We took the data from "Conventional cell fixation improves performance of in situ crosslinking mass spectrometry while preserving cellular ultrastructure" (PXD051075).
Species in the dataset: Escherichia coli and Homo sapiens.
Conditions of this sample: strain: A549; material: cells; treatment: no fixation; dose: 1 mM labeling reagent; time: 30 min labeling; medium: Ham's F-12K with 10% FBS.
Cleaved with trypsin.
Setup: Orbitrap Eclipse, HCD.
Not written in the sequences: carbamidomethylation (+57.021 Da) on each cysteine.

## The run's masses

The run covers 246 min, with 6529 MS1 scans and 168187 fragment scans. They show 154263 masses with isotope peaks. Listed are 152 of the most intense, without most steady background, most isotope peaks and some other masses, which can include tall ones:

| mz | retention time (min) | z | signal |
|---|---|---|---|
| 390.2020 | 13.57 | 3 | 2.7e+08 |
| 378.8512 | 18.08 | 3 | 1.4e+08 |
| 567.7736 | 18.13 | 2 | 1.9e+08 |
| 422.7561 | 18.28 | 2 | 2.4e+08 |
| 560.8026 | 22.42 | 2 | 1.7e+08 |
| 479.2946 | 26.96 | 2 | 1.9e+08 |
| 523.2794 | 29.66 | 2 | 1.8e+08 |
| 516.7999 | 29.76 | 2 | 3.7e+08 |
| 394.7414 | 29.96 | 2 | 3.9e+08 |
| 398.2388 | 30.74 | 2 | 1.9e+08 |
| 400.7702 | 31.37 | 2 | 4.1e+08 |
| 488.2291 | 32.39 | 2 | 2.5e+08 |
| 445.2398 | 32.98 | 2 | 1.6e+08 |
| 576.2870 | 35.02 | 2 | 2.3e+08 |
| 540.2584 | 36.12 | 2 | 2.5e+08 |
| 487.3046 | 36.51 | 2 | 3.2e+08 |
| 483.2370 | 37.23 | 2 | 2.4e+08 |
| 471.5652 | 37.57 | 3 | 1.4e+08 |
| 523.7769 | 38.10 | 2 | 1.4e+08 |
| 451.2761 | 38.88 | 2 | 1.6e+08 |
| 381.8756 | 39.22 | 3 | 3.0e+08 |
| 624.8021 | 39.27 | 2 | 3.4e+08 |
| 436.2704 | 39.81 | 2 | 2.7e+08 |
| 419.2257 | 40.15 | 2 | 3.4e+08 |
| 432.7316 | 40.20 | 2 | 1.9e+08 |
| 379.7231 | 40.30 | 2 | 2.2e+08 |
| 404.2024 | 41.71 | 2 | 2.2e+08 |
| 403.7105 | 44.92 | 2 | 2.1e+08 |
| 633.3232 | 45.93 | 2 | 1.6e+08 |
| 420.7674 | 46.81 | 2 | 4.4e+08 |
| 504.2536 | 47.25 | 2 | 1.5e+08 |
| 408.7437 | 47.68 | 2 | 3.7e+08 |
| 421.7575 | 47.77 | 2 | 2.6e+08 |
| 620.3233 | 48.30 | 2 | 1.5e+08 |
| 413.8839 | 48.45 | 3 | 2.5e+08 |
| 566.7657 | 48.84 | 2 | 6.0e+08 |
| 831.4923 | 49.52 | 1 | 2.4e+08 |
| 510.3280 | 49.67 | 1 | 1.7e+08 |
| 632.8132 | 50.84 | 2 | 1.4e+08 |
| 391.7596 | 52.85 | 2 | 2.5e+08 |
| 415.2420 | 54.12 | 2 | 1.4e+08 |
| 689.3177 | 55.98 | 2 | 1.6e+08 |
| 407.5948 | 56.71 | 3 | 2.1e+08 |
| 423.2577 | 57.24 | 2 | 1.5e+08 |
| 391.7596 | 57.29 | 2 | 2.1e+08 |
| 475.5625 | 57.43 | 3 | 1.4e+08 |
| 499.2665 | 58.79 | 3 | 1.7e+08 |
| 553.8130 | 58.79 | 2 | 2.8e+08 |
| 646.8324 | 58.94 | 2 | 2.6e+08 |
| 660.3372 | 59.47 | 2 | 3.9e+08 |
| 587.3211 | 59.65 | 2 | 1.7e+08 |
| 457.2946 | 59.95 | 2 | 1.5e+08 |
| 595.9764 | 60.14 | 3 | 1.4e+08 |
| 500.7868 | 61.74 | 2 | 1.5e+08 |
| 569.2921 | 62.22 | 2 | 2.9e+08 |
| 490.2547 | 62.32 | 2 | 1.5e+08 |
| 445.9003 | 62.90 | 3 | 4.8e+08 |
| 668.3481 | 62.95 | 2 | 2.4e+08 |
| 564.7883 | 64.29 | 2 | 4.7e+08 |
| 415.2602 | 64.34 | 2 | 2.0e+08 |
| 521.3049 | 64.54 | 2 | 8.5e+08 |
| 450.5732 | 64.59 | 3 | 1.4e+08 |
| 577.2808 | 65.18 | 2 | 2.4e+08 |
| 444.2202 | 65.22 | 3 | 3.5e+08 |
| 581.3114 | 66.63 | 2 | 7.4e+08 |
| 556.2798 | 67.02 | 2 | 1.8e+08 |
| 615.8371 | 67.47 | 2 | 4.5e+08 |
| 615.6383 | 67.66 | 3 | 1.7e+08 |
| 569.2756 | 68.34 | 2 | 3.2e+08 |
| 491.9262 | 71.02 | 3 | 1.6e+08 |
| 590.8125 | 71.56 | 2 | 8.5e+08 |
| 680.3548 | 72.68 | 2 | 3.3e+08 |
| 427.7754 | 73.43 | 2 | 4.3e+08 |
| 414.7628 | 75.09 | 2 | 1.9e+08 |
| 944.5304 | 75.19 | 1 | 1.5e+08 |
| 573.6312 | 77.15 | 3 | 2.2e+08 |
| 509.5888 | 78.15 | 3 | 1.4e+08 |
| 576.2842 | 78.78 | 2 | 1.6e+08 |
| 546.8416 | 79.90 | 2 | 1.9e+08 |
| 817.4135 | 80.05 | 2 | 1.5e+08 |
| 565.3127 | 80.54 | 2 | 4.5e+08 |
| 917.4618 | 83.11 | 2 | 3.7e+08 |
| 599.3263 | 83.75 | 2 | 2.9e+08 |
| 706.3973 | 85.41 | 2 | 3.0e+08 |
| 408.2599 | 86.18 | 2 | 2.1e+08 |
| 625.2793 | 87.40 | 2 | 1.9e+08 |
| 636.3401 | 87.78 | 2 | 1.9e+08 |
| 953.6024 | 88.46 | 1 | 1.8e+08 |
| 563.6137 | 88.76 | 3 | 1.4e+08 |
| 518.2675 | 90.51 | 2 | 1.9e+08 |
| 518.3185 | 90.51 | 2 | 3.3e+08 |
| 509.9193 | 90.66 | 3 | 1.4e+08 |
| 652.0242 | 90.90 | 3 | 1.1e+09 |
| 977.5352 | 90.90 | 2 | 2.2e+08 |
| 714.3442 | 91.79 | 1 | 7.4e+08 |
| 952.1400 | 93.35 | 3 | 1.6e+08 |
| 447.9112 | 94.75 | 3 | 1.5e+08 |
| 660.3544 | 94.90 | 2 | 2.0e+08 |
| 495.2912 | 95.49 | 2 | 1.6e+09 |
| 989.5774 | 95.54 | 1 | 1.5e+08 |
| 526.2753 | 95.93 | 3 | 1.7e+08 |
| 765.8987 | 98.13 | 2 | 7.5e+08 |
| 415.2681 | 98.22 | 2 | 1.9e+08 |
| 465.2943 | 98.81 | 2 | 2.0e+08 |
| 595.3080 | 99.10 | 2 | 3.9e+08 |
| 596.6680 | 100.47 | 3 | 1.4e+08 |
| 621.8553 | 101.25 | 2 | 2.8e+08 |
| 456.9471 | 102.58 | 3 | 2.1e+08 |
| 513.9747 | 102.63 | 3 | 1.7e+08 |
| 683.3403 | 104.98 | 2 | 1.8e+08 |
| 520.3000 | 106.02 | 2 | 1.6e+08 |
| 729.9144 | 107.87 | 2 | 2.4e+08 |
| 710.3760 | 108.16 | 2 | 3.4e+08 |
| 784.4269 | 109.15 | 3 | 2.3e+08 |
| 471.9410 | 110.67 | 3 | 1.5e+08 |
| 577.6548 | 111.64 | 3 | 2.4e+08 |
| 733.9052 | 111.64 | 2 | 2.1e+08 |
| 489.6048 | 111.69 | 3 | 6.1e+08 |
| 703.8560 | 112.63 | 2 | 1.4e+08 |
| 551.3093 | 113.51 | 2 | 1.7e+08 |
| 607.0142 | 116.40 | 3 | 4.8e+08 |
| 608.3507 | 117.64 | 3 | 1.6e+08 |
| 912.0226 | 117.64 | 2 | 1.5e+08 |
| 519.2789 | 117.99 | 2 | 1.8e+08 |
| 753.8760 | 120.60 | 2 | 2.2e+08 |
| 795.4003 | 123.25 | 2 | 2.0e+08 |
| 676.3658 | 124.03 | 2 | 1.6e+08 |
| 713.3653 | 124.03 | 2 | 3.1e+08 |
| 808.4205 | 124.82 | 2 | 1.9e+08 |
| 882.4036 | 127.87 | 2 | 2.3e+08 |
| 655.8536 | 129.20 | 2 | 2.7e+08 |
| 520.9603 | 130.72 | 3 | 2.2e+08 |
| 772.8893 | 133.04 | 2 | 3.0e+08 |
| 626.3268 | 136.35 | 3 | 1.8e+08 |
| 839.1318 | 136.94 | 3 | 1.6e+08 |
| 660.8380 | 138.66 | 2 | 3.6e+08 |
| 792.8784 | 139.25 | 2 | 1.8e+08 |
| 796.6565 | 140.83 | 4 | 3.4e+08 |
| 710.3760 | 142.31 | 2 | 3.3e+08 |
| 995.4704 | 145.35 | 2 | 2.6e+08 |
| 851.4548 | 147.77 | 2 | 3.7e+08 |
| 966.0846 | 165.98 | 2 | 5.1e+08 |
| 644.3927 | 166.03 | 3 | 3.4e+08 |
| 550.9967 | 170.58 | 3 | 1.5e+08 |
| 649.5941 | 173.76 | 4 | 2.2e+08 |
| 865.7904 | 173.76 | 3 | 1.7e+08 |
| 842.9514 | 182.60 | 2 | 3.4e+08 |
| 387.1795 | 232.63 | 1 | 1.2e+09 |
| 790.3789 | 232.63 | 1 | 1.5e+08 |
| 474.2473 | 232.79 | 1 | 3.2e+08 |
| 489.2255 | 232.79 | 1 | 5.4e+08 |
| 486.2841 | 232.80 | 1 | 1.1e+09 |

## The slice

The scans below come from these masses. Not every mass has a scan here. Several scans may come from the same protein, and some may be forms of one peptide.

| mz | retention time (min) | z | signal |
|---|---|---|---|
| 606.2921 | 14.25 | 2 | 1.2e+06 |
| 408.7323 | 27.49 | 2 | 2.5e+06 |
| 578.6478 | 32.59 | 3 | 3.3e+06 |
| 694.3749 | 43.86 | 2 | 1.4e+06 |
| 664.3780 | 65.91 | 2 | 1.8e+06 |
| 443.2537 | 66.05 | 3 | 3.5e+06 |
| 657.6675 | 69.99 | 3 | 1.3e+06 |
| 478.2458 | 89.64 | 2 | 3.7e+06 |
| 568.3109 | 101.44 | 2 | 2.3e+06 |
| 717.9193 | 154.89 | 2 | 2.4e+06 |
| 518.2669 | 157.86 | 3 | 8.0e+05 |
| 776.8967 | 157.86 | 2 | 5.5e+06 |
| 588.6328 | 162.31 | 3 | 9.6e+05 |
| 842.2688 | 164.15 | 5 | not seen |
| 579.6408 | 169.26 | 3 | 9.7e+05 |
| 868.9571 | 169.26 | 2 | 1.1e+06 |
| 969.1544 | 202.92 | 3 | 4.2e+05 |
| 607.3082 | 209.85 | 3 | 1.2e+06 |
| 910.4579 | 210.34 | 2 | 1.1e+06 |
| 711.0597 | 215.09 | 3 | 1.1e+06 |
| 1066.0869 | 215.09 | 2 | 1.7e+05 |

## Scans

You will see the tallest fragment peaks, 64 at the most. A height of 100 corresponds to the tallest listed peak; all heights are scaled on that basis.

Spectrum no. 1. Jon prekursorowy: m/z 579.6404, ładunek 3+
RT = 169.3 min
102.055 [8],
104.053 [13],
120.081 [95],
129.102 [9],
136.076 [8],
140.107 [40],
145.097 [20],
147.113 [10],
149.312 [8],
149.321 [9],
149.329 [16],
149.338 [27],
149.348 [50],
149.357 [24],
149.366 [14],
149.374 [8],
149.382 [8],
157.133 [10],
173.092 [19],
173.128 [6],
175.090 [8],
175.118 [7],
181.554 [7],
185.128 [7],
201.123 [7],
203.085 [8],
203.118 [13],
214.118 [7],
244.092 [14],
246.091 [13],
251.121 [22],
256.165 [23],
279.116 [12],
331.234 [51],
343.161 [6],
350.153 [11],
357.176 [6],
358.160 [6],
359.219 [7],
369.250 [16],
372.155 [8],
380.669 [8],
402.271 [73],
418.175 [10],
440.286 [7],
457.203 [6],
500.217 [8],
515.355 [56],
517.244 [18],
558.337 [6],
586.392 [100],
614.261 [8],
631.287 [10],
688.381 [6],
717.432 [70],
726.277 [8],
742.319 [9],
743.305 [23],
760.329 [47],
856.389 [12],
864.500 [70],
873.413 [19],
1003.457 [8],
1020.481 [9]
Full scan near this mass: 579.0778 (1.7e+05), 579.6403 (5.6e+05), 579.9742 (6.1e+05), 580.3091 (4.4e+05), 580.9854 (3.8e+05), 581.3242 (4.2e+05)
Ion assignments: {"586.392": "y5", "120.081": "imm F", "402.271": "y3", "864.500": "y7", "717.432": "y6", "515.355": "y4", "331.234": "y2", "760.329": "b7", "256.165": "internal AK[Propionyl]", "743.305": "b7-17", "251.121": "internal FM-28", "145.097": "a2", "873.413": "b8", "173.092": "b2", "517.244": "b5", "369.250": "internal IAK[Propionyl]", "244.092": "internal NE", "104.053": "imm M", "246.091": "internal MN", "856.389": "b8-17", "279.116": "internal FM", "350.153": "internal FMA", "147.113": "y1", "418.175": "b4", "631.287": "b6", "157.133": "internal AI-28", "129.102": "y1-18", "742.319": "b7-18", "1020.481": "b9", "1003.457": "b9-17", "500.217": "b5-17", "203.085": "internal AM", "614.261": "b6-17", "102.055": "imm E", "175.090": "internal AM-28", "440.286": "internal AIAK[Propionyl]", "359.219": "y6^2", "214.118": "internal NV", "185.128": "internal AI", "343.161": "internal VNE", "457.203": "internal NVNE", "357.176": "internal NEI"}
Proposed sequence: TAMNVNEIFMAIAK[Propionyl]K - 0.90
Source protein: Ras-related protein Rab-5C (RAB5C, P51148)

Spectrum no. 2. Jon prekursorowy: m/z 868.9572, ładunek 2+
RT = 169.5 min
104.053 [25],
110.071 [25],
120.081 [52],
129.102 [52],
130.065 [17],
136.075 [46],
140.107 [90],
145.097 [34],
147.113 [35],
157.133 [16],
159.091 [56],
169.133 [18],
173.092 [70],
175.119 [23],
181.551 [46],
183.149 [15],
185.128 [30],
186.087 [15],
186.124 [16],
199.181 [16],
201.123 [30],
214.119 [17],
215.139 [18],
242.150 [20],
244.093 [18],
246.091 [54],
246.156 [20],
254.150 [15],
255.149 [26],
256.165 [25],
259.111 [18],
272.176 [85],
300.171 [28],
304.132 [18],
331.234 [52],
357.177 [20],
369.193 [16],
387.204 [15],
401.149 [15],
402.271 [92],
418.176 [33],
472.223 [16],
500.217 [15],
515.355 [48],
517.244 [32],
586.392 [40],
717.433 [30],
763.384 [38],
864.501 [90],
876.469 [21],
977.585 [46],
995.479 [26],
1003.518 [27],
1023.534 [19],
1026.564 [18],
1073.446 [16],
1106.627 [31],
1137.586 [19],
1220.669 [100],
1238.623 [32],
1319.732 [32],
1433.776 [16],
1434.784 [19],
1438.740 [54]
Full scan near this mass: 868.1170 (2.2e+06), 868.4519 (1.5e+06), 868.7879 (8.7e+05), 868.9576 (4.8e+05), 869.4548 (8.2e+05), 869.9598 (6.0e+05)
The same neutral mass as scan 1, in a different charge state and at about the same time. Recurring here: scan 1's b5, y1, y2, y3, y4, y5, y6 and y7.
Ion assignments: {"1220.669": "y10", "402.271": "y3", "864.501": "y7", "173.092": "b2", "246.091": "internal MN", "129.102": "y1-18", "331.234": "y2", "120.081": "imm F", "515.355": "y4", "977.585": "y8", "586.392": "y5", "147.113": "y1", "145.097": "a2", "418.176": "b4", "1319.732": "y11", "517.244": "b5", "1106.627": "y9", "717.433": "y6", "185.128": "internal AI", "256.165": "internal AK[Propionyl]", "104.053": "imm M", "357.177": "internal NEI", "1434.784": "y12+i", "304.132": "b3", "244.093": "internal NE", "214.119": "internal NV", "1433.776": "y12", "186.124": "internal NV-28", "157.133": "internal AI-28", "401.149": "b4-17", "387.204": "internal MAIA", "500.217": "b5-17"}
Proposed sequence: TAMNVNEIFMAIAK[Propionyl]K - 0.90
Source protein: Ras-related protein Rab-5C (RAB5C, P51148)

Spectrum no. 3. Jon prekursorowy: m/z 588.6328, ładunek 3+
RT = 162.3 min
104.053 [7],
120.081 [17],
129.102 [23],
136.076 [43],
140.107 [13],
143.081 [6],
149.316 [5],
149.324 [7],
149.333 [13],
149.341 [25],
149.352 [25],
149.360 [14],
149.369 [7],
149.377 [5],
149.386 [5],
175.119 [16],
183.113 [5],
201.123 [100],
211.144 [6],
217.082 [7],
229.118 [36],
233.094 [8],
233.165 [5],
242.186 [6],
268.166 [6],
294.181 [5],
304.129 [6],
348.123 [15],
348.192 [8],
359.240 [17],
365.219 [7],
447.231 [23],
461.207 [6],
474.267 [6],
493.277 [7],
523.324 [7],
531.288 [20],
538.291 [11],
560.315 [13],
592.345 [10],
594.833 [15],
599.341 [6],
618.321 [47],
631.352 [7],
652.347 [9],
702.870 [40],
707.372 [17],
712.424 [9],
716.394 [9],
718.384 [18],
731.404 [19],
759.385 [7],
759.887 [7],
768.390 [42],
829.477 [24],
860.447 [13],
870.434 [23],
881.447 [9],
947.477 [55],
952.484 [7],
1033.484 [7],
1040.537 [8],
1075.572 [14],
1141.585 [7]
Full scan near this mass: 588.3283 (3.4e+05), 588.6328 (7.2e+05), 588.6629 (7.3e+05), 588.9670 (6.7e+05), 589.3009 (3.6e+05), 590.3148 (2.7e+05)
Ion assignments: {"201.123": "a2", "947.477": "y9", "618.321": "y6", "768.390": "y14^2", "702.870": "y13^2", "229.118": "b2", "531.288": "y5", "731.404": "y7", "359.240": "y3", "175.119": "y1", "348.123": "internal MTD", "594.833": "y11^2", "1075.572": "y10", "860.447": "y8", "538.291": "y10^2", "652.347": "y12^2", "233.094": "internal MT", "1033.484": "b9", "217.082": "internal TD", "104.053": "imm M", "759.887": "y14-18^2+i", "759.385": "y14-18^2", "461.207": "b4", "474.267": "y4", "242.186": "internal LK"}
Proposed sequence: DLMTDLKSEISGDLAR - 0.99
Source protein: Annexin A6 (ANXA6, P08133)
Probable second peptide in the scan: AALGPLVTGLYDVQAFK [z=3] - b2 143.081, y2 294.181, y3 365.219, y4 493.277, b6 523.324, y5 592.345, y6 707.372, y7 870.434, y9 1040.537, y10 1141.585

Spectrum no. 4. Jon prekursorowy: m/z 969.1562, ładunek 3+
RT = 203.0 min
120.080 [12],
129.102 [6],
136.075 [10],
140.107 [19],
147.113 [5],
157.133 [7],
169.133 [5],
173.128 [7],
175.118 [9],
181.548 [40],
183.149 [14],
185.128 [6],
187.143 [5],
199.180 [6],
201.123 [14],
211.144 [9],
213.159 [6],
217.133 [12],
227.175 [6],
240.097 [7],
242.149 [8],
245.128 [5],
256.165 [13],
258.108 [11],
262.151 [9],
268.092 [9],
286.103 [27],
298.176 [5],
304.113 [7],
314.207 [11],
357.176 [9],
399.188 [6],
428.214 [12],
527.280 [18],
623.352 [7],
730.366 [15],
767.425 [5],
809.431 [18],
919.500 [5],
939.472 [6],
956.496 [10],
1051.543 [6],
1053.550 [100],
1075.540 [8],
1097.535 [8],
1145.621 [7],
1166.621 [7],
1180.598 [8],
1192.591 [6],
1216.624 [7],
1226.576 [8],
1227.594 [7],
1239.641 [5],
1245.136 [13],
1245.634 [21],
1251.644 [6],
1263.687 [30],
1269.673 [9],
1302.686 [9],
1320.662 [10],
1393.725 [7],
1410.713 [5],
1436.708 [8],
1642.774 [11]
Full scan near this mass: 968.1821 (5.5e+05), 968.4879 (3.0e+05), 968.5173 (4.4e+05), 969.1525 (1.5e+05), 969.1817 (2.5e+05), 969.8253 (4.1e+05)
Ion assignments: {"1053.550": "y8", "1263.687": "y10", "286.103": "b3-18", "1245.634": "y21^2+i", "527.280": "y8^2", "809.431": "y6", "183.149": "internal PI-28", "201.123": "internal LS", "1245.136": "y21^2", "256.165": "internal K[Propionyl]A", "120.080": "imm F", "1642.774": "b15", "956.496": "y7", "262.151": "y2", "175.118": "y1", "211.144": "internal PI", "242.149": "internal GK[Propionyl]", "623.352": "y5", "304.113": "b3", "1216.624": "y20^2", "173.128": "internal LS-28", "1192.591": "b21^2", "399.188": "b4-18", "939.472": "y7-17", "245.128": "y2-17"}
Proposed sequence: DSTLGGK[Propionyl]AFHITNDEPIPFWTFLSR - 0.85
Source protein: Sterol-4-alpha-carboxylate 3-dehydrogenase, decarboxylating (NSDHL, Q15738)

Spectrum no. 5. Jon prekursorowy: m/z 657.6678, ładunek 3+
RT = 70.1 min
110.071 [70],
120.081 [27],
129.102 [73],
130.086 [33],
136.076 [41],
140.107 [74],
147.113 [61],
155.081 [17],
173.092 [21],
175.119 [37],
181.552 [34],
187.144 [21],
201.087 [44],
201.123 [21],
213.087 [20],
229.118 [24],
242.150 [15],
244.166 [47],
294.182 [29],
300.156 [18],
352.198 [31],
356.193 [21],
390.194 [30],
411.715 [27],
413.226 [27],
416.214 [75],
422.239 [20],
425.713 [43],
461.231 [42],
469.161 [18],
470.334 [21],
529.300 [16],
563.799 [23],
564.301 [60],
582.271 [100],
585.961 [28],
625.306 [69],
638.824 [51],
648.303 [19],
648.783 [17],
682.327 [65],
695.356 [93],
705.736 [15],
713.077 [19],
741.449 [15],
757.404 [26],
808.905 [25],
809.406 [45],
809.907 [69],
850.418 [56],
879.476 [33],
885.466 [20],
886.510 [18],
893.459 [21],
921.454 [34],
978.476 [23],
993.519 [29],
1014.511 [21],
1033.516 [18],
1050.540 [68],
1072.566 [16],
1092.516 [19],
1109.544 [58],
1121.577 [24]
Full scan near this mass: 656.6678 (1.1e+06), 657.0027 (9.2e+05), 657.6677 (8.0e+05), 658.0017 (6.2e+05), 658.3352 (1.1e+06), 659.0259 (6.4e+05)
Ion assignments: {"582.271": "y4", "695.356": "y5", "129.102": "y1-18", "625.306": "b7", "1050.540": "y8", "682.327": "b8", "147.113": "y1", "850.418": "b10", "638.824": "b14^2", "425.713": "b10^2", "461.231": "b11^2", "921.454": "b11", "130.086": "y1-17", "879.476": "y6", "390.194": "b9^2", "993.519": "y7", "294.182": "y2", "120.081": "imm F", "413.226": "b5", "1121.577": "y9", "978.476": "b12", "356.193": "internal GNK[Propionyl]", "893.459": "y16^2", "213.087": "internal PN[Deamidated]", "422.239": "y3", "1092.516": "b13", "1033.516": "y8-17", "155.081": "internal GP"}
Proposed sequence: GGAARPN[Deamidated]GPAAGNK[Propionyl]ICQFK - 0.90
Source protein: Ras-related protein Rab-5C (RAB5C, P51148)

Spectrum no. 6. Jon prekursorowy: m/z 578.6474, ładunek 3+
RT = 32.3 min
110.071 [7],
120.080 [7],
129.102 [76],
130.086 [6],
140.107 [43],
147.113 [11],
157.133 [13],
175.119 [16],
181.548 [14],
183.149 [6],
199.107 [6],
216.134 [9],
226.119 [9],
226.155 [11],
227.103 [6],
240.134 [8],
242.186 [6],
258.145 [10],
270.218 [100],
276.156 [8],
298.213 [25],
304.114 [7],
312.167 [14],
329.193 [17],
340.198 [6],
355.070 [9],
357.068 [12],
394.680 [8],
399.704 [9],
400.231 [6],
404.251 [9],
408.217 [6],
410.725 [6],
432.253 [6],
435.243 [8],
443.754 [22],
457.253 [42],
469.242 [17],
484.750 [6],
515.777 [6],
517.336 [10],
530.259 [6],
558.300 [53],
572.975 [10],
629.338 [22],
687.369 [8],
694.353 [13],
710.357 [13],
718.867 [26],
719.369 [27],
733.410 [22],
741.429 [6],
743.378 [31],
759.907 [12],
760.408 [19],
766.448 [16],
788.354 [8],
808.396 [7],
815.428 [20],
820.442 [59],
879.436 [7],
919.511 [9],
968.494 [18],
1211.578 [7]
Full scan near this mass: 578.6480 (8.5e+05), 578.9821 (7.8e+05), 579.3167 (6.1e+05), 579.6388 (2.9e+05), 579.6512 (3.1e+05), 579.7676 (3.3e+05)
Ion assignments: {"270.218": "a2", "558.300": "y6", "457.253": "y5", "743.378": "y8", "719.369": "y14^2+i", "718.867": "y14^2", "298.213": "b2", "629.338": "y7", "968.494": "y10", "329.193": "y3", "469.242": "internal PKNE", "766.448": "b6", "175.119": "y1", "312.167": "y3-17", "710.357": "y14-17^2", "157.133": "a1", "694.353": "internal PKNEPQ", "226.155": "internal PK", "572.975": "prec-17^3", "226.119": "internal PQ", "1211.578": "y12", "227.103": "internal EP", "199.107": "internal EP-28", "432.253": "b7^2", "484.750": "y10^2", "340.198": "internal PKN", "400.231": "y4"}
Proposed sequence: K[Propionyl]LPKNEPQNATGAPGR - 0.50; else KLPK[Propionyl]NEPQNATGAPGR - 0.20
Same sequence; the site is what is uncertain.
Source protein: Ras-related protein Rab-5C (RAB5C, P51148), if the peptide is right

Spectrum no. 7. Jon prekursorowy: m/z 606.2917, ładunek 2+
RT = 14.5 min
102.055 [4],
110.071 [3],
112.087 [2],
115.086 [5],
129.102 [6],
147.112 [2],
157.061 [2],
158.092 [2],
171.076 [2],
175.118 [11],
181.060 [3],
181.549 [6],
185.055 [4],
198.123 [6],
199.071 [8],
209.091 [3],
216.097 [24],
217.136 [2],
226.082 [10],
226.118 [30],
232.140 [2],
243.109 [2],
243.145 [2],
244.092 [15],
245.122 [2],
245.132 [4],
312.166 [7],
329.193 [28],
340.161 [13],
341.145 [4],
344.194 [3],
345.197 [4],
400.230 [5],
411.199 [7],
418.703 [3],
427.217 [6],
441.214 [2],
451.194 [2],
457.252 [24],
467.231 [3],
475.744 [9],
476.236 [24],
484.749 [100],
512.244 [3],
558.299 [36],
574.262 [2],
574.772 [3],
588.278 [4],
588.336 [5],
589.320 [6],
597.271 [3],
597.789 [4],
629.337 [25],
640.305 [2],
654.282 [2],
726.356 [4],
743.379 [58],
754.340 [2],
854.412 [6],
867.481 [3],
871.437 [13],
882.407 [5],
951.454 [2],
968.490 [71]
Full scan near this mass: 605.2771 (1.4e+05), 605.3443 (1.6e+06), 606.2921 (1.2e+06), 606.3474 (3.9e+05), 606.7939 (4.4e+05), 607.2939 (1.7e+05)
Ion assignments: {"484.749": "y10^2", "968.490": "y10", "743.379": "y8", "558.299": "y6", "226.118": "internal PQ", "329.193": "y3", "629.337": "y7", "476.236": "y10-17^2", "216.097": "a2", "457.252": "y5", "244.092": "b2", "340.161": "internal PQN", "871.437": "y9", "175.118": "y1", "226.082": "b2-18", "475.744": "y10-18^2", "411.199": "internal PQNA", "312.166": "y3-17", "854.412": "y9-17", "427.217": "y9-18^2", "198.123": "internal PQ-28", "400.230": "y4", "341.145": "b3", "102.055": "imm E", "726.356": "y8-17", "512.244": "internal PQNAT", "451.194": "b4-18", "243.109": "internal QN", "232.140": "y2", "112.087": "imm R-17", "158.092": "y1-17", "654.282": "b6"}
Proposed sequence: NEPQNATGAPGR - 0.99
Source protein: Ras-related protein Rab-5C (RAB5C, P51148)

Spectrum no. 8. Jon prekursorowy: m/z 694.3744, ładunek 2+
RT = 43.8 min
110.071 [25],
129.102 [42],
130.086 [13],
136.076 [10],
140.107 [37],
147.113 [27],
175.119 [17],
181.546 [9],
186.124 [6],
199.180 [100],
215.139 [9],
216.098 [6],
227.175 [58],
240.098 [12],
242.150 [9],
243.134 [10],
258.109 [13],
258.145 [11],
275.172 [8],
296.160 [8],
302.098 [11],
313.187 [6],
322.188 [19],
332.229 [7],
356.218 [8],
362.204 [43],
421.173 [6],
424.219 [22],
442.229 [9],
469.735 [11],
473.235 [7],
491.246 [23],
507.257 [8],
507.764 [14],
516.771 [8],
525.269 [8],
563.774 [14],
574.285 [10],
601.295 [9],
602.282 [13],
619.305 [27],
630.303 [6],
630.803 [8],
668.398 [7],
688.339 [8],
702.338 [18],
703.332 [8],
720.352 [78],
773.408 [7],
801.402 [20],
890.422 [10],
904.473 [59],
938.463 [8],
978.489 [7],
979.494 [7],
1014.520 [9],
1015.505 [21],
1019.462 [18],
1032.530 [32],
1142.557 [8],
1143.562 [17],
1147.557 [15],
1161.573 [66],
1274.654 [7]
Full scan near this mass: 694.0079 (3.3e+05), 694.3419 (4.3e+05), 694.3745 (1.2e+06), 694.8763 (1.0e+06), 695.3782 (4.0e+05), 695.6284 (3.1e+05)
Ion assignments: {"199.180": "a2", "720.352": "y6", "1161.573": "y9", "904.473": "y7", "227.175": "b2", "362.204": "y3", "129.102": "y1-18", "1032.530": "y8", "619.305": "y5", "147.113": "y1", "491.246": "y4", "424.219": "internal EQK[Propionyl]-18", "1015.505": "y8-17", "702.338": "y6-18", "1143.562": "y9-18", "507.764": "y8-18^2", "602.282": "y5-17", "130.086": "y1-17", "258.109": "internal EQ", "240.098": "internal EQ-18", "258.145": "y2-17", "243.134": "internal LE", "601.295": "y5-18", "215.139": "internal LE-28", "1014.520": "y8-18", "442.229": "internal EQK[Propionyl]", "356.218": "b3", "703.332": "y6-17", "516.771": "y8^2", "275.172": "y2", "1274.654": "y10", "668.398": "b5", "473.235": "y4-18", "216.098": "internal SQ", "313.187": "internal QK[Propionyl]"}
Proposed sequence: LLEQK[Propionyl]TQESQK - 0.90
Source protein: BUB3-interacting and GLEBS motif-containing protein ZNF207 (ZNF207, O43670)

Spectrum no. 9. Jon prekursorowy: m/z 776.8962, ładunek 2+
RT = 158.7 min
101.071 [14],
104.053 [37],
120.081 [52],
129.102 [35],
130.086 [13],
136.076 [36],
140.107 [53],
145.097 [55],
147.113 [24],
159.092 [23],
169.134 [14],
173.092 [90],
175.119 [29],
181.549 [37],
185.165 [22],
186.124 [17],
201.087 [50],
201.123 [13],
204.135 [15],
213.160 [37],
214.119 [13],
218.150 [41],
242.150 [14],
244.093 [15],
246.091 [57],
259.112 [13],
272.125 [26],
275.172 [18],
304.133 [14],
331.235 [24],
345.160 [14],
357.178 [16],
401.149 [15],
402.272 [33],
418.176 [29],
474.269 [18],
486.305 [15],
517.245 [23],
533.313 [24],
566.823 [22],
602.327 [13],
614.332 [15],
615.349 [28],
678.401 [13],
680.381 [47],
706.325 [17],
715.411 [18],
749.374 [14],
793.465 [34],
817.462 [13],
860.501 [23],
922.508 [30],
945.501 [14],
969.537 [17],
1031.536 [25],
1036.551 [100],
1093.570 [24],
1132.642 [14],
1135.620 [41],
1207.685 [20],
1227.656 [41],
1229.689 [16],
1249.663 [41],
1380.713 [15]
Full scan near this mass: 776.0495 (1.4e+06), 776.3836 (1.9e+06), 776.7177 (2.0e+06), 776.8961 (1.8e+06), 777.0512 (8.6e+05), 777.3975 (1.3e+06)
Relative to scan 1, this peptide measures about 184.12 Da lighter. The peaks in common include that scan's b2, b4, b5 and y1. Shifted by that mass: scan 1's y3 to 218.150 (y2 here), y4 to 331.235 (y3 here), y5 to 402.272 (y4 here), y6 to 533.313 (y5 here), y7 to 680.381 (y6 here).
Ion assignments: {"1036.551": "y9", "173.092": "b2", "246.091": "internal MN", "145.097": "a2", "120.081": "imm F", "680.381": "y6", "1135.620": "y10", "218.150": "y2", "1249.663": "y11", "104.053": "imm M", "129.102": "y1-18", "793.465": "y7", "402.272": "y4", "922.508": "y8", "418.176": "b4", "147.113": "y1", "533.313": "y5", "331.235": "y3", "517.245": "b5", "186.124": "internal NV-28", "357.178": "internal NEI", "244.093": "internal NE", "1380.713": "y12", "401.149": "b4-17", "345.160": "internal MNV", "304.133": "b3", "214.119": "internal NV", "130.086": "y1-17", "201.123": "y2-17"}
Proposed sequence: TAMNVNEIFMAIAK - 0.99
Source protein: Ras-related protein Rab-5C (RAB5C, P51148)

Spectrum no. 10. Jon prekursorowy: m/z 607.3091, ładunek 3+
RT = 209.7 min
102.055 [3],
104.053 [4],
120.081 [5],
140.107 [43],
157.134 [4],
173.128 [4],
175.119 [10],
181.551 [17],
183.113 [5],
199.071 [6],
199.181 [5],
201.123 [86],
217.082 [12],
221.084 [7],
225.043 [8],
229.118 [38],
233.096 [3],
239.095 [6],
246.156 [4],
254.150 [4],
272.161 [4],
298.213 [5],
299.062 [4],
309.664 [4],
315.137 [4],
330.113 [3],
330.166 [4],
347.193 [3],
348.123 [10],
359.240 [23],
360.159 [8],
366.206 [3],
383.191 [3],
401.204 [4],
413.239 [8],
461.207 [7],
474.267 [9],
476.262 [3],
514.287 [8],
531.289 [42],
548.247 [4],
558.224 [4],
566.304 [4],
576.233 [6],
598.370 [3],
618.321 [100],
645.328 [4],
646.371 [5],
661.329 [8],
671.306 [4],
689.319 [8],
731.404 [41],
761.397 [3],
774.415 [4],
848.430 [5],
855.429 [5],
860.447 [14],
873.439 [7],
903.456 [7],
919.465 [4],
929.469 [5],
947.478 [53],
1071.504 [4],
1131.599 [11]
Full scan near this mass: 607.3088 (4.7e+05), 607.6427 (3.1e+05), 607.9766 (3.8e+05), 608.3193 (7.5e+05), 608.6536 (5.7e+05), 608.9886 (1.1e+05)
Against scan 3, this peptide measures about 56.03 Da heavier. The peaks in common include that scan's y1, y3, y4, y5, y6, y7, y8 and y9. Shifted by that mass, divided by the ion's charge: that scan's y10 to 1131.599, y10^2 to 566.304.
Ion assignments: {"618.321": "y6", "201.123": "a2", "947.478": "y9", "531.289": "y5", "731.404": "y7", "229.118": "b2", "359.240": "y3", "860.447": "y8", "217.082": "internal TD", "1131.599": "y10", "348.123": "internal MTD", "175.119": "y1", "474.267": "y4", "689.319": "b6", "514.287": "internal TDLK[Propionyl]", "413.239": "internal DLK[Propionyl]", "360.159": "b3", "461.207": "b4", "873.439": "b7", "199.071": "internal TD-18", "576.233": "b5", "929.469": "y9-18", "298.213": "internal LK[Propionyl]", "855.429": "b7-18", "566.304": "y10^2", "104.053": "imm M", "558.224": "b5-18", "671.306": "b6-18", "246.156": "y2", "401.204": "internal K[Propionyl]SE", "330.166": "internal TDL", "309.664": "y6^2", "254.150": "internal K[Propionyl]S-18", "272.161": "internal K[Propionyl]S", "1071.504": "b9-18", "383.191": "internal K[Propionyl]SE-18", "233.096": "internal MT", "366.206": "y7^2", "102.055": "imm E", "330.113": "internal MTD-18"}
Proposed sequence: DLMTDLK[Propionyl]SEISGDLAR - 0.90
Source protein: Annexin A6 (ANXA6, P08133)

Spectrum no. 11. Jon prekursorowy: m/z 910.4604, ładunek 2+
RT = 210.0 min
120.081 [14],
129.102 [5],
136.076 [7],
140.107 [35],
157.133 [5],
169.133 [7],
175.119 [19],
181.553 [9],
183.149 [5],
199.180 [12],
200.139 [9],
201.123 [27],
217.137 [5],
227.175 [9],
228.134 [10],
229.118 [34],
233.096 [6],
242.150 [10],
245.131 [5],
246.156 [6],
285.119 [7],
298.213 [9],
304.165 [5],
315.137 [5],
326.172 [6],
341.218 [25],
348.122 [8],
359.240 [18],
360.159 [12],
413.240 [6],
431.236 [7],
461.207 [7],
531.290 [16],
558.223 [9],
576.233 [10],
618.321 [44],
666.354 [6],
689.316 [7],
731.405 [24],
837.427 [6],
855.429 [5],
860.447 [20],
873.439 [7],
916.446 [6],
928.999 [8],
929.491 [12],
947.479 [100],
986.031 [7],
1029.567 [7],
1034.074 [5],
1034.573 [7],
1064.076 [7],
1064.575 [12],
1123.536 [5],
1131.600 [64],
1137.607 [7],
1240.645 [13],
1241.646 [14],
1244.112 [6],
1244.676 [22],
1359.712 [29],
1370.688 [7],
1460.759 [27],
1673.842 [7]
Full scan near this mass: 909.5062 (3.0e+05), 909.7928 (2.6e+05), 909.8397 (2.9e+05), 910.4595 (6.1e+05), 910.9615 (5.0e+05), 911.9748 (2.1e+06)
The same neutral mass as scan 10, at another charge and at about the same time. Shared peaks include that scan's y2, y3, y5, y6, y7, y8, y9 and y10.
Ion assignments: {"947.479": "y9", "1131.600": "y10", "618.321": "y6", "229.118": "b2", "1359.712": "y12", "201.123": "a2", "1460.759": "y13", "731.405": "y7", "1244.676": "y11", "860.447": "y8", "175.119": "y1", "359.240": "y3", "531.290": "y5", "360.159": "b3", "576.233": "b5", "558.223": "b5-18", "298.213": "internal LK[Propionyl]", "348.122": "internal MTD", "689.316": "b6", "461.207": "b4", "873.439": "b7", "246.156": "y2", "413.240": "internal DLK[Propionyl]", "233.096": "internal MT", "217.137": "internal LM-28", "245.131": "internal LM", "855.429": "b7-18"}
Proposed sequence: DLMTDLK[Propionyl]SEISGDLAR - 0.90
Source protein: Annexin A6 (ANXA6, P08133)

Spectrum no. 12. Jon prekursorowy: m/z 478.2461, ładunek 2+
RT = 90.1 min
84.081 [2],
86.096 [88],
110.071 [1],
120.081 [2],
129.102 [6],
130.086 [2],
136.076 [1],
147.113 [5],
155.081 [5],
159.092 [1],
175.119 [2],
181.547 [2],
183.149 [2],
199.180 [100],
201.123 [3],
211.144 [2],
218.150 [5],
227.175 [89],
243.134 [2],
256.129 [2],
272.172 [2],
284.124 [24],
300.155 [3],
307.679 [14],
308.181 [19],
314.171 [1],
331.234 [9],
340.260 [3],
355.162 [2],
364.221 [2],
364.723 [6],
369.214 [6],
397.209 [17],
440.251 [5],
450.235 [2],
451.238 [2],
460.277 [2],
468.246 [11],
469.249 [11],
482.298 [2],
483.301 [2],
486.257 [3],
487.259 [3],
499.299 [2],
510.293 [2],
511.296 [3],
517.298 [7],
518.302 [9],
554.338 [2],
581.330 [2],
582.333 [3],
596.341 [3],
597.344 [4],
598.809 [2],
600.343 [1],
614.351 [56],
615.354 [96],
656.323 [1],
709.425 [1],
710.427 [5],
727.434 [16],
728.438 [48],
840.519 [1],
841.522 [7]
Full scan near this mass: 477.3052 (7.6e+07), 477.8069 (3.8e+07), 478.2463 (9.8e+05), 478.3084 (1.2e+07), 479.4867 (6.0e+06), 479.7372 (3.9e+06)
Ion assignments: -
Proposed sequence: no confident match

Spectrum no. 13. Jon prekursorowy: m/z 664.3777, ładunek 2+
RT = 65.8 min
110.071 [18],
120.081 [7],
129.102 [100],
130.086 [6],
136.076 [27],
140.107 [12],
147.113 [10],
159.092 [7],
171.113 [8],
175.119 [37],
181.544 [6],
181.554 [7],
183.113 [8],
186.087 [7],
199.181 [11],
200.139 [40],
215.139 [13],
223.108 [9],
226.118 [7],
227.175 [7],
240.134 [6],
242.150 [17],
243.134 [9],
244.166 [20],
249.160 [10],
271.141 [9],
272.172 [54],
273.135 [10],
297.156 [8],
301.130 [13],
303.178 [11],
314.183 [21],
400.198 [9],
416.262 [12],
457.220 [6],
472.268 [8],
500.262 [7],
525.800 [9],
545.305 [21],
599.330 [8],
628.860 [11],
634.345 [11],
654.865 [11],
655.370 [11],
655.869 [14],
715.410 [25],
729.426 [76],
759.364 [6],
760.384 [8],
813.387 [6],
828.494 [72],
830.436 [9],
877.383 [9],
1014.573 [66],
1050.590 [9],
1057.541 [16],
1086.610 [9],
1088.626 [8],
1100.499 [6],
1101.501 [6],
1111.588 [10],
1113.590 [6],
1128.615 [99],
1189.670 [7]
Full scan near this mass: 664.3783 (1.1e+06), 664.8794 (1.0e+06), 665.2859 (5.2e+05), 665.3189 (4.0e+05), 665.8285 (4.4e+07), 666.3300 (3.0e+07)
Ion assignments: {"1128.615": "y8", "729.426": "y5", "828.494": "y6", "1014.573": "y7", "200.139": "b2", "175.119": "y1", "545.305": "y4", "314.183": "b3", "242.150": "internal LQ", "655.869": "prec-17^2", "301.130": "internal NW", "215.139": "internal EL-28", "416.262": "y3", "303.178": "y2", "628.860": "y9^2", "655.370": "prec-18^2", "1111.588": "y8-17", "273.135": "internal NW-28", "243.134": "internal EL", "400.198": "internal NWV", "297.156": "b3-17", "599.330": "b5", "472.268": "a4", "183.113": "b2-17", "159.092": "imm W", "500.262": "b4"}
Proposed sequence: AKNWVK[Propionyl]ELQR - 0.90
Source protein: Ras-related protein Rab-5C (RAB5C, P51148) (or a close relative)

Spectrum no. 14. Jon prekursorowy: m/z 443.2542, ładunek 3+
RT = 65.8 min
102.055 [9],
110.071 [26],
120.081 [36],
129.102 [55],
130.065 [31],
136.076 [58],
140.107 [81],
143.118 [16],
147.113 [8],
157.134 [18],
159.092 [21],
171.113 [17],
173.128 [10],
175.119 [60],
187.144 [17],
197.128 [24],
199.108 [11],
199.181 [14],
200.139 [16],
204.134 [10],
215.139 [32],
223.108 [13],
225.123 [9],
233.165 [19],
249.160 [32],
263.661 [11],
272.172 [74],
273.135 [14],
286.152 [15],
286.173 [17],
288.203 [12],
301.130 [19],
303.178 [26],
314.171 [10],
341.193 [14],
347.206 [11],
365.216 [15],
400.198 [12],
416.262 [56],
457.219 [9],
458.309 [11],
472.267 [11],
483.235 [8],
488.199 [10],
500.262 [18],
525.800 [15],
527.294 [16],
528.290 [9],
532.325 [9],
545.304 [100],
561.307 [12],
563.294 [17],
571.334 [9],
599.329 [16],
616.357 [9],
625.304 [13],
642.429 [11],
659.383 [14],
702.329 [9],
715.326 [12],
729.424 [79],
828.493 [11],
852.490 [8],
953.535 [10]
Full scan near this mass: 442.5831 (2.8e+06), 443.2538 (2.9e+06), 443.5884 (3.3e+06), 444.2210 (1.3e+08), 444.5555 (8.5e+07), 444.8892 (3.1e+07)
The same neutral mass as scan 13, at another charge and at about the same time. Recurring here: that scan's b4, b5, y1, y2, y3, y4, y5 and y6.
Ion assignments: {"545.304": "y4", "729.424": "y5", "175.119": "y1", "416.262": "y3", "303.178": "y2", "159.092": "imm W", "500.262": "b4", "200.139": "b2", "527.294": "y4-18", "599.329": "b5", "286.152": "y2-17", "365.216": "y5^2", "400.198": "internal NWV", "472.267": "a4", "828.493": "y6", "528.290": "internal KNWV", "571.334": "a5", "102.055": "imm E", "483.235": "b4-17"}
Proposed sequence: AKNWVK[Propionyl]ELQR - 0.90
Source protein: Ras-related protein Rab-5C (RAB5C, P51148) (or a close relative)

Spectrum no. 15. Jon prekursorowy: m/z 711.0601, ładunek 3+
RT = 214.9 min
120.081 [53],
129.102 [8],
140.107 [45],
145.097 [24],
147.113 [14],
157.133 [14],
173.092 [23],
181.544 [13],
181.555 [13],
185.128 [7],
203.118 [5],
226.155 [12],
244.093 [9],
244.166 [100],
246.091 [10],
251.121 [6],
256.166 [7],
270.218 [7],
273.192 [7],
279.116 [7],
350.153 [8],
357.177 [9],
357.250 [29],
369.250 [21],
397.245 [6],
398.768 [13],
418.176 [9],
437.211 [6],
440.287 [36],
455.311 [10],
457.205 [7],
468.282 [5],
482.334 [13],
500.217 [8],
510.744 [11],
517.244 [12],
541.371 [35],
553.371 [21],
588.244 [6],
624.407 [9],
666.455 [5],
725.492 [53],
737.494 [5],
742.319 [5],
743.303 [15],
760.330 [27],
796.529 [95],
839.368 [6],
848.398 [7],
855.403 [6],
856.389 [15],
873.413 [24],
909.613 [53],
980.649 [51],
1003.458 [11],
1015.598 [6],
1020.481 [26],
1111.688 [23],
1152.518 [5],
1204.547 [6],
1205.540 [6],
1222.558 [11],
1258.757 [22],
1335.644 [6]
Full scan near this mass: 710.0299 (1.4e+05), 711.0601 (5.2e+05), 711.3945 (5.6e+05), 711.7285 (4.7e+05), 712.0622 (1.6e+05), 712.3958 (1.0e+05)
Against scan 2, the neutral mass is about 394.26 Da heavier. Recurring here: scan 2's b2, b4, b5 and y1. Shifted by that mass: scan 2's y2 to 725.492 (y5 here), y3 to 796.529 (y6 here), y4 to 909.613 (y7 here), y5 to 980.649 (y8 here), y6 to 1111.688 (y9 here).
Ion assignments: {"244.166": "y2", "796.529": "y6", "909.613": "y7", "120.081": "imm F", "725.492": "y5", "980.649": "y8", "440.287": "internal AK[Propionyl]K[Propionyl]", "541.371": "y4", "357.250": "y3", "760.330": "b7", "1020.481": "b9", "145.097": "a2", "873.413": "b8", "1111.688": "y9", "173.092": "b2", "1258.757": "y10", "369.250": "internal K[Propionyl]K[Propionyl]", "553.371": "internal IAK[Propionyl]K[Propionyl]", "856.389": "b8-17", "743.303": "b7-17", "147.113": "y1", "157.133": "internal AI-28", "482.334": "internal K[Propionyl]K[Propionyl]L", "398.768": "y6^2", "517.244": "b5", "226.155": "y2-18", "1222.558": "b11", "1003.458": "b9-17", "455.311": "y7^2", "246.091": "internal MN", "418.176": "b4", "357.177": "internal NEI", "244.093": "internal NE", "129.102": "y1-18", "500.217": "b5-17", "350.153": "internal FMA", "256.166": "internal AK[Propionyl]", "279.116": "internal FM", "185.128": "internal AI", "457.205": "internal NVNE", "251.121": "internal FM-28", "1205.540": "b11-17", "1335.644": "b12", "1204.547": "b11-18", "855.403": "b8-18", "742.319": "b7-18"}
Proposed sequence: TAMNVNEIFMAIAK[Propionyl]K[Propionyl]LPK - 0.90
Source protein: Ras-related protein Rab-5C (RAB5C, P51148)

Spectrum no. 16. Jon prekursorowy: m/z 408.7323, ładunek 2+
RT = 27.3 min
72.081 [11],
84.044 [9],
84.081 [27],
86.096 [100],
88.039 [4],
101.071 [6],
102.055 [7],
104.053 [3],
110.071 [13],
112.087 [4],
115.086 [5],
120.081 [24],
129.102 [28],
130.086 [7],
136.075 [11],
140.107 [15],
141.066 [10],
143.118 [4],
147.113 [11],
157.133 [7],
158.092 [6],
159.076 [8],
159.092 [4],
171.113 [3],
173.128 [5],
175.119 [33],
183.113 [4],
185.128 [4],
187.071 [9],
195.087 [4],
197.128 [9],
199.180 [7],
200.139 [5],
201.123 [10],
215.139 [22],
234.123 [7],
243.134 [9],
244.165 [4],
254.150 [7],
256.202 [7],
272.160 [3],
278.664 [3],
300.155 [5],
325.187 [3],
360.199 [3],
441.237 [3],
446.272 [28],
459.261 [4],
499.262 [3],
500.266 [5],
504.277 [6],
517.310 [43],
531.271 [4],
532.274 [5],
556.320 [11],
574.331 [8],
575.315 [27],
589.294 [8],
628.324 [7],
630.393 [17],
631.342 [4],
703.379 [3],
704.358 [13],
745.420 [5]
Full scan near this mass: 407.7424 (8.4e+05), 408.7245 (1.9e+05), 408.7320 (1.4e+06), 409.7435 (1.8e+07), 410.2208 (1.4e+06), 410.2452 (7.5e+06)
Ion assignments: {"86.096": "imm L/I", "517.310": "y4", "175.119": "y1", "446.272": "y3", "630.393": "y5", "187.071": "b2", "159.076": "a2", "158.092": "y1-17", "300.155": "b3", "745.420": "y6", "88.039": "imm D", "112.087": "imm R-17", "272.160": "a3"}
Proposed sequence: ADLASK[Propionyl]R - 0.90
Source protein: Ras-related protein Rab-5C (RAB5C, P51148)

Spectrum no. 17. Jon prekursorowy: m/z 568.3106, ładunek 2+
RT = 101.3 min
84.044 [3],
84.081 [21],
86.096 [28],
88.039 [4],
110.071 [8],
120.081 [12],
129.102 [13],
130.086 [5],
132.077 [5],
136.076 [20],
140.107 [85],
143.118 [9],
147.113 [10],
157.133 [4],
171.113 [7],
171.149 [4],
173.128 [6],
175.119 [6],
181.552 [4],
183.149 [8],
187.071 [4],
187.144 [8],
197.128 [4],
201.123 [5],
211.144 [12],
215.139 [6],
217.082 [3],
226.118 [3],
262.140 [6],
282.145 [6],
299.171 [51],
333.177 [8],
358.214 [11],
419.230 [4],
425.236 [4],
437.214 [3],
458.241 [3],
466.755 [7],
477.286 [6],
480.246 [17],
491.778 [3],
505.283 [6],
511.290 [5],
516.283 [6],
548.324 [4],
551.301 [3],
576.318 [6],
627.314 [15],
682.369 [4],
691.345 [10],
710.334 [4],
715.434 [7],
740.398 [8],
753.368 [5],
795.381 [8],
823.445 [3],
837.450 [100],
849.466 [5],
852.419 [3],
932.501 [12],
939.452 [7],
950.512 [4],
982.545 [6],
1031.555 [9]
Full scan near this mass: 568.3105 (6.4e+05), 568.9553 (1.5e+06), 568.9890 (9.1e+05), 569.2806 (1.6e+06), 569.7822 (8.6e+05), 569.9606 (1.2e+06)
Ion assignments: {"837.450": "y7", "299.171": "b2", "86.096": "imm L/I", "84.081": "imm K-17", "480.246": "y4", "627.314": "y5", "129.102": "y1-18", "120.081": "imm F", "211.144": "internal PL", "358.214": "internal PLF", "147.113": "y1", "691.345": "internal PLFFAD", "333.177": "y3", "740.398": "y6", "183.149": "internal PL-28", "282.145": "b2-17", "262.140": "y2", "505.283": "internal PLFF", "576.318": "internal PLFFA", "511.290": "y8^2", "130.086": "y1-17", "419.230": "y7^2", "187.071": "internal AD", "88.039": "imm D"}
Proposed sequence: NK[Propionyl]PLFFADK - 0.90
Source protein: Annexin A6 (ANXA6, P08133)

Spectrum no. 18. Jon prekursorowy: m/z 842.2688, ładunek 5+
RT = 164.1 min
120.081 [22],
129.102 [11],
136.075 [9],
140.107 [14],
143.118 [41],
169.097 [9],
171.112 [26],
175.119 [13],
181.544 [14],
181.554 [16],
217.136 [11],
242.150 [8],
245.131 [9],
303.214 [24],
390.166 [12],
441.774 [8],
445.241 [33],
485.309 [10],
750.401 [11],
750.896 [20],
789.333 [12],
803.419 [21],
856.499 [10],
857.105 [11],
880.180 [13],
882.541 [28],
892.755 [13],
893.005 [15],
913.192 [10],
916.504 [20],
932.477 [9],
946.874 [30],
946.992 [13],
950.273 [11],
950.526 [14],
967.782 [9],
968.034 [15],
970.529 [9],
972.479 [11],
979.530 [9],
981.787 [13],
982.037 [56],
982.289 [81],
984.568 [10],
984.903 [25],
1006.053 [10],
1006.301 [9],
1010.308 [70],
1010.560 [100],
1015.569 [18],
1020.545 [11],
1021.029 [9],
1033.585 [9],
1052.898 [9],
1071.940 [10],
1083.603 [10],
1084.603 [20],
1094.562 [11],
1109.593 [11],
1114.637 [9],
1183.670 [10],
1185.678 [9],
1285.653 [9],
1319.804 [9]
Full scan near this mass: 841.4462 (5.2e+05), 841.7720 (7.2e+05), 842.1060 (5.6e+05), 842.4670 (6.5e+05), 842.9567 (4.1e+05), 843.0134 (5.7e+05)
Ion assignments: {"143.118": "a2", "946.874": "y26^3", "882.541": "y8", "171.112": "b2", "984.903": "y27^3+i", "120.081": "imm F", "175.119": "y1", "984.568": "y27^3", "913.192": "y25^3", "1319.804": "y12", "1033.585": "y28^3", "441.774": "y8^2"}
Proposed sequence: AVLGANDPEKNFLTTAIRPHGIFGPRDPQLVPILIEAAR - 0.60
Source protein: Sterol-4-alpha-carboxylate 3-dehydrogenase, decarboxylating (NSDHL, Q15738), if the peptide is right

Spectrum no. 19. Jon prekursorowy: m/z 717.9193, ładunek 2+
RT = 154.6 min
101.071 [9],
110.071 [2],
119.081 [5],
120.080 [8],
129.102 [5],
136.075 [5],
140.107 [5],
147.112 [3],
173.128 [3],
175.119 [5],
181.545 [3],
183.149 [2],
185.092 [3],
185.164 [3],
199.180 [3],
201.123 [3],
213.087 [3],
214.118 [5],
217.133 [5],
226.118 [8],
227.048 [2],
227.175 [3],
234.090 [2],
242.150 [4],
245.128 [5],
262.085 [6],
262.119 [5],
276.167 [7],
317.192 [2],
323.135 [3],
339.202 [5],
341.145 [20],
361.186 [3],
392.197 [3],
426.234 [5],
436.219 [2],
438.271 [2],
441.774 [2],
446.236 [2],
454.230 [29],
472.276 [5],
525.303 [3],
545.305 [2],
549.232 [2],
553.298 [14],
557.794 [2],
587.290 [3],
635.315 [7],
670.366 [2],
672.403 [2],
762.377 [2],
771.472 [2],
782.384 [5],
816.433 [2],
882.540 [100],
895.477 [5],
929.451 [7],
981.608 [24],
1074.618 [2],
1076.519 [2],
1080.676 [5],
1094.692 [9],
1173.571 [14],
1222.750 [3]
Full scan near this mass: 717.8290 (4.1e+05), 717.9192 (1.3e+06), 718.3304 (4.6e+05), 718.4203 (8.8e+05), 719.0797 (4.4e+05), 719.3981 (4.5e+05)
Ion assignments: {"882.540": "y8", "454.230": "b4", "981.608": "y9", "341.145": "b3", "553.298": "b5", "1094.692": "y10", "101.071": "imm Q", "226.118": "internal PQ", "175.119": "y1", "426.234": "a4", "339.202": "internal PQL", "242.150": "internal QL", "199.180": "internal IL-28", "323.135": "b3-18", "525.303": "a5", "213.087": "b2", "227.175": "internal IL", "1222.750": "y11", "185.092": "a2", "436.219": "b4-18", "317.192": "y3", "438.271": "internal PQLV", "446.236": "y4", "672.403": "y6", "441.774": "y8^2"}
Proposed sequence: DPQLVPILIEAAR - 0.99
Source protein: Sterol-4-alpha-carboxylate 3-dehydrogenase, decarboxylating (NSDHL, Q15738)

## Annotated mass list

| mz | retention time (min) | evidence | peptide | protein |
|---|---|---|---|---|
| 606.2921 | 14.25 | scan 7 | NEPQNATGAPGR | RAB5C |
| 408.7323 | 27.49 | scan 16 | ADLASK[Propionyl]R | RAB5C |
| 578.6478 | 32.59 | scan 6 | K[Propionyl]LPKNEPQNATGAPGR (uncertain) | RAB5C, if the peptide is right |
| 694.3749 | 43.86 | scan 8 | LLEQK[Propionyl]TQESQK | ZNF207 |
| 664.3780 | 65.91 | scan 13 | AKNWVK[Propionyl]ELQR | RAB5C (or a close relative) |
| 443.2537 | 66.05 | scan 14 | AKNWVK[Propionyl]ELQR | RAB5C (or a close relative) |
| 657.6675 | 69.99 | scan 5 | GGAARPN[Deamidated]GPAAGNK[Propionyl]ICQFK | RAB5C |
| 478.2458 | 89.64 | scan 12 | not assigned | - |
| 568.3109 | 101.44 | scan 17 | NK[Propionyl]PLFFADK | ANXA6 |
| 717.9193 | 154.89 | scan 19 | DPQLVPILIEAAR | NSDHL |
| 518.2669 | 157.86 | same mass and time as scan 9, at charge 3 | TAMNVNEIFMAIAK | RAB5C |
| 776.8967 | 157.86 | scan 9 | TAMNVNEIFMAIAK | RAB5C |
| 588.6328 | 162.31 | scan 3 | DLMTDLKSEISGDLAR | ANXA6 |
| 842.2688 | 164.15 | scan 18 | AVLGANDPEKNFLTTAIRPHGIFGPRDPQLVPILIEAAR (uncertain) | NSDHL, if the peptide is right |
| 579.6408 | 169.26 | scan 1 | TAMNVNEIFMAIAK[Propionyl]K | RAB5C |
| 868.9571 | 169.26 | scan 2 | TAMNVNEIFMAIAK[Propionyl]K | RAB5C |
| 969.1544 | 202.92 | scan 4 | DSTLGGK[Propionyl]AFHITNDEPIPFWTFLSR | NSDHL |
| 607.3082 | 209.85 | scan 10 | DLMTDLK[Propionyl]SEISGDLAR | ANXA6 |
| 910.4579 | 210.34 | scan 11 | DLMTDLK[Propionyl]SEISGDLAR | ANXA6 |
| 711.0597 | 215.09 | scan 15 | TAMNVNEIFMAIAK[Propionyl]K[Propionyl]LPK | RAB5C |
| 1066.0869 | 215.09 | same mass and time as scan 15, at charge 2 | TAMNVNEIFMAIAK[Propionyl]K[Propionyl]LPK | RAB5C |

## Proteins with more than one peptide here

- Scans 1, 2, 5, 7, 9, 13, 14, 15 and 16: 7 peptides of Ras-related protein Rab-5C (RAB5C, P51148). These scans cover residues 5-23, 112-121, 136-142 and 167-196 of its 216 residues. 1 of the peptides could also come from a close relative. Scan 6 may belong here too.
- Scans 3, 10, 11 and 17: 2 peptides of Annexin A6 (ANXA6, P08133). These scans cover residues 412-427 and 599-607 of its 673 residues.
- Scans 4 and 19: 2 peptides of Sterol-4-alpha-carboxylate 3-dehydrogenase, decarboxylating (NSDHL, Q15738). These scans cover residues 208-220 and 257-281 of its 373 residues. Scan 18 may belong here too.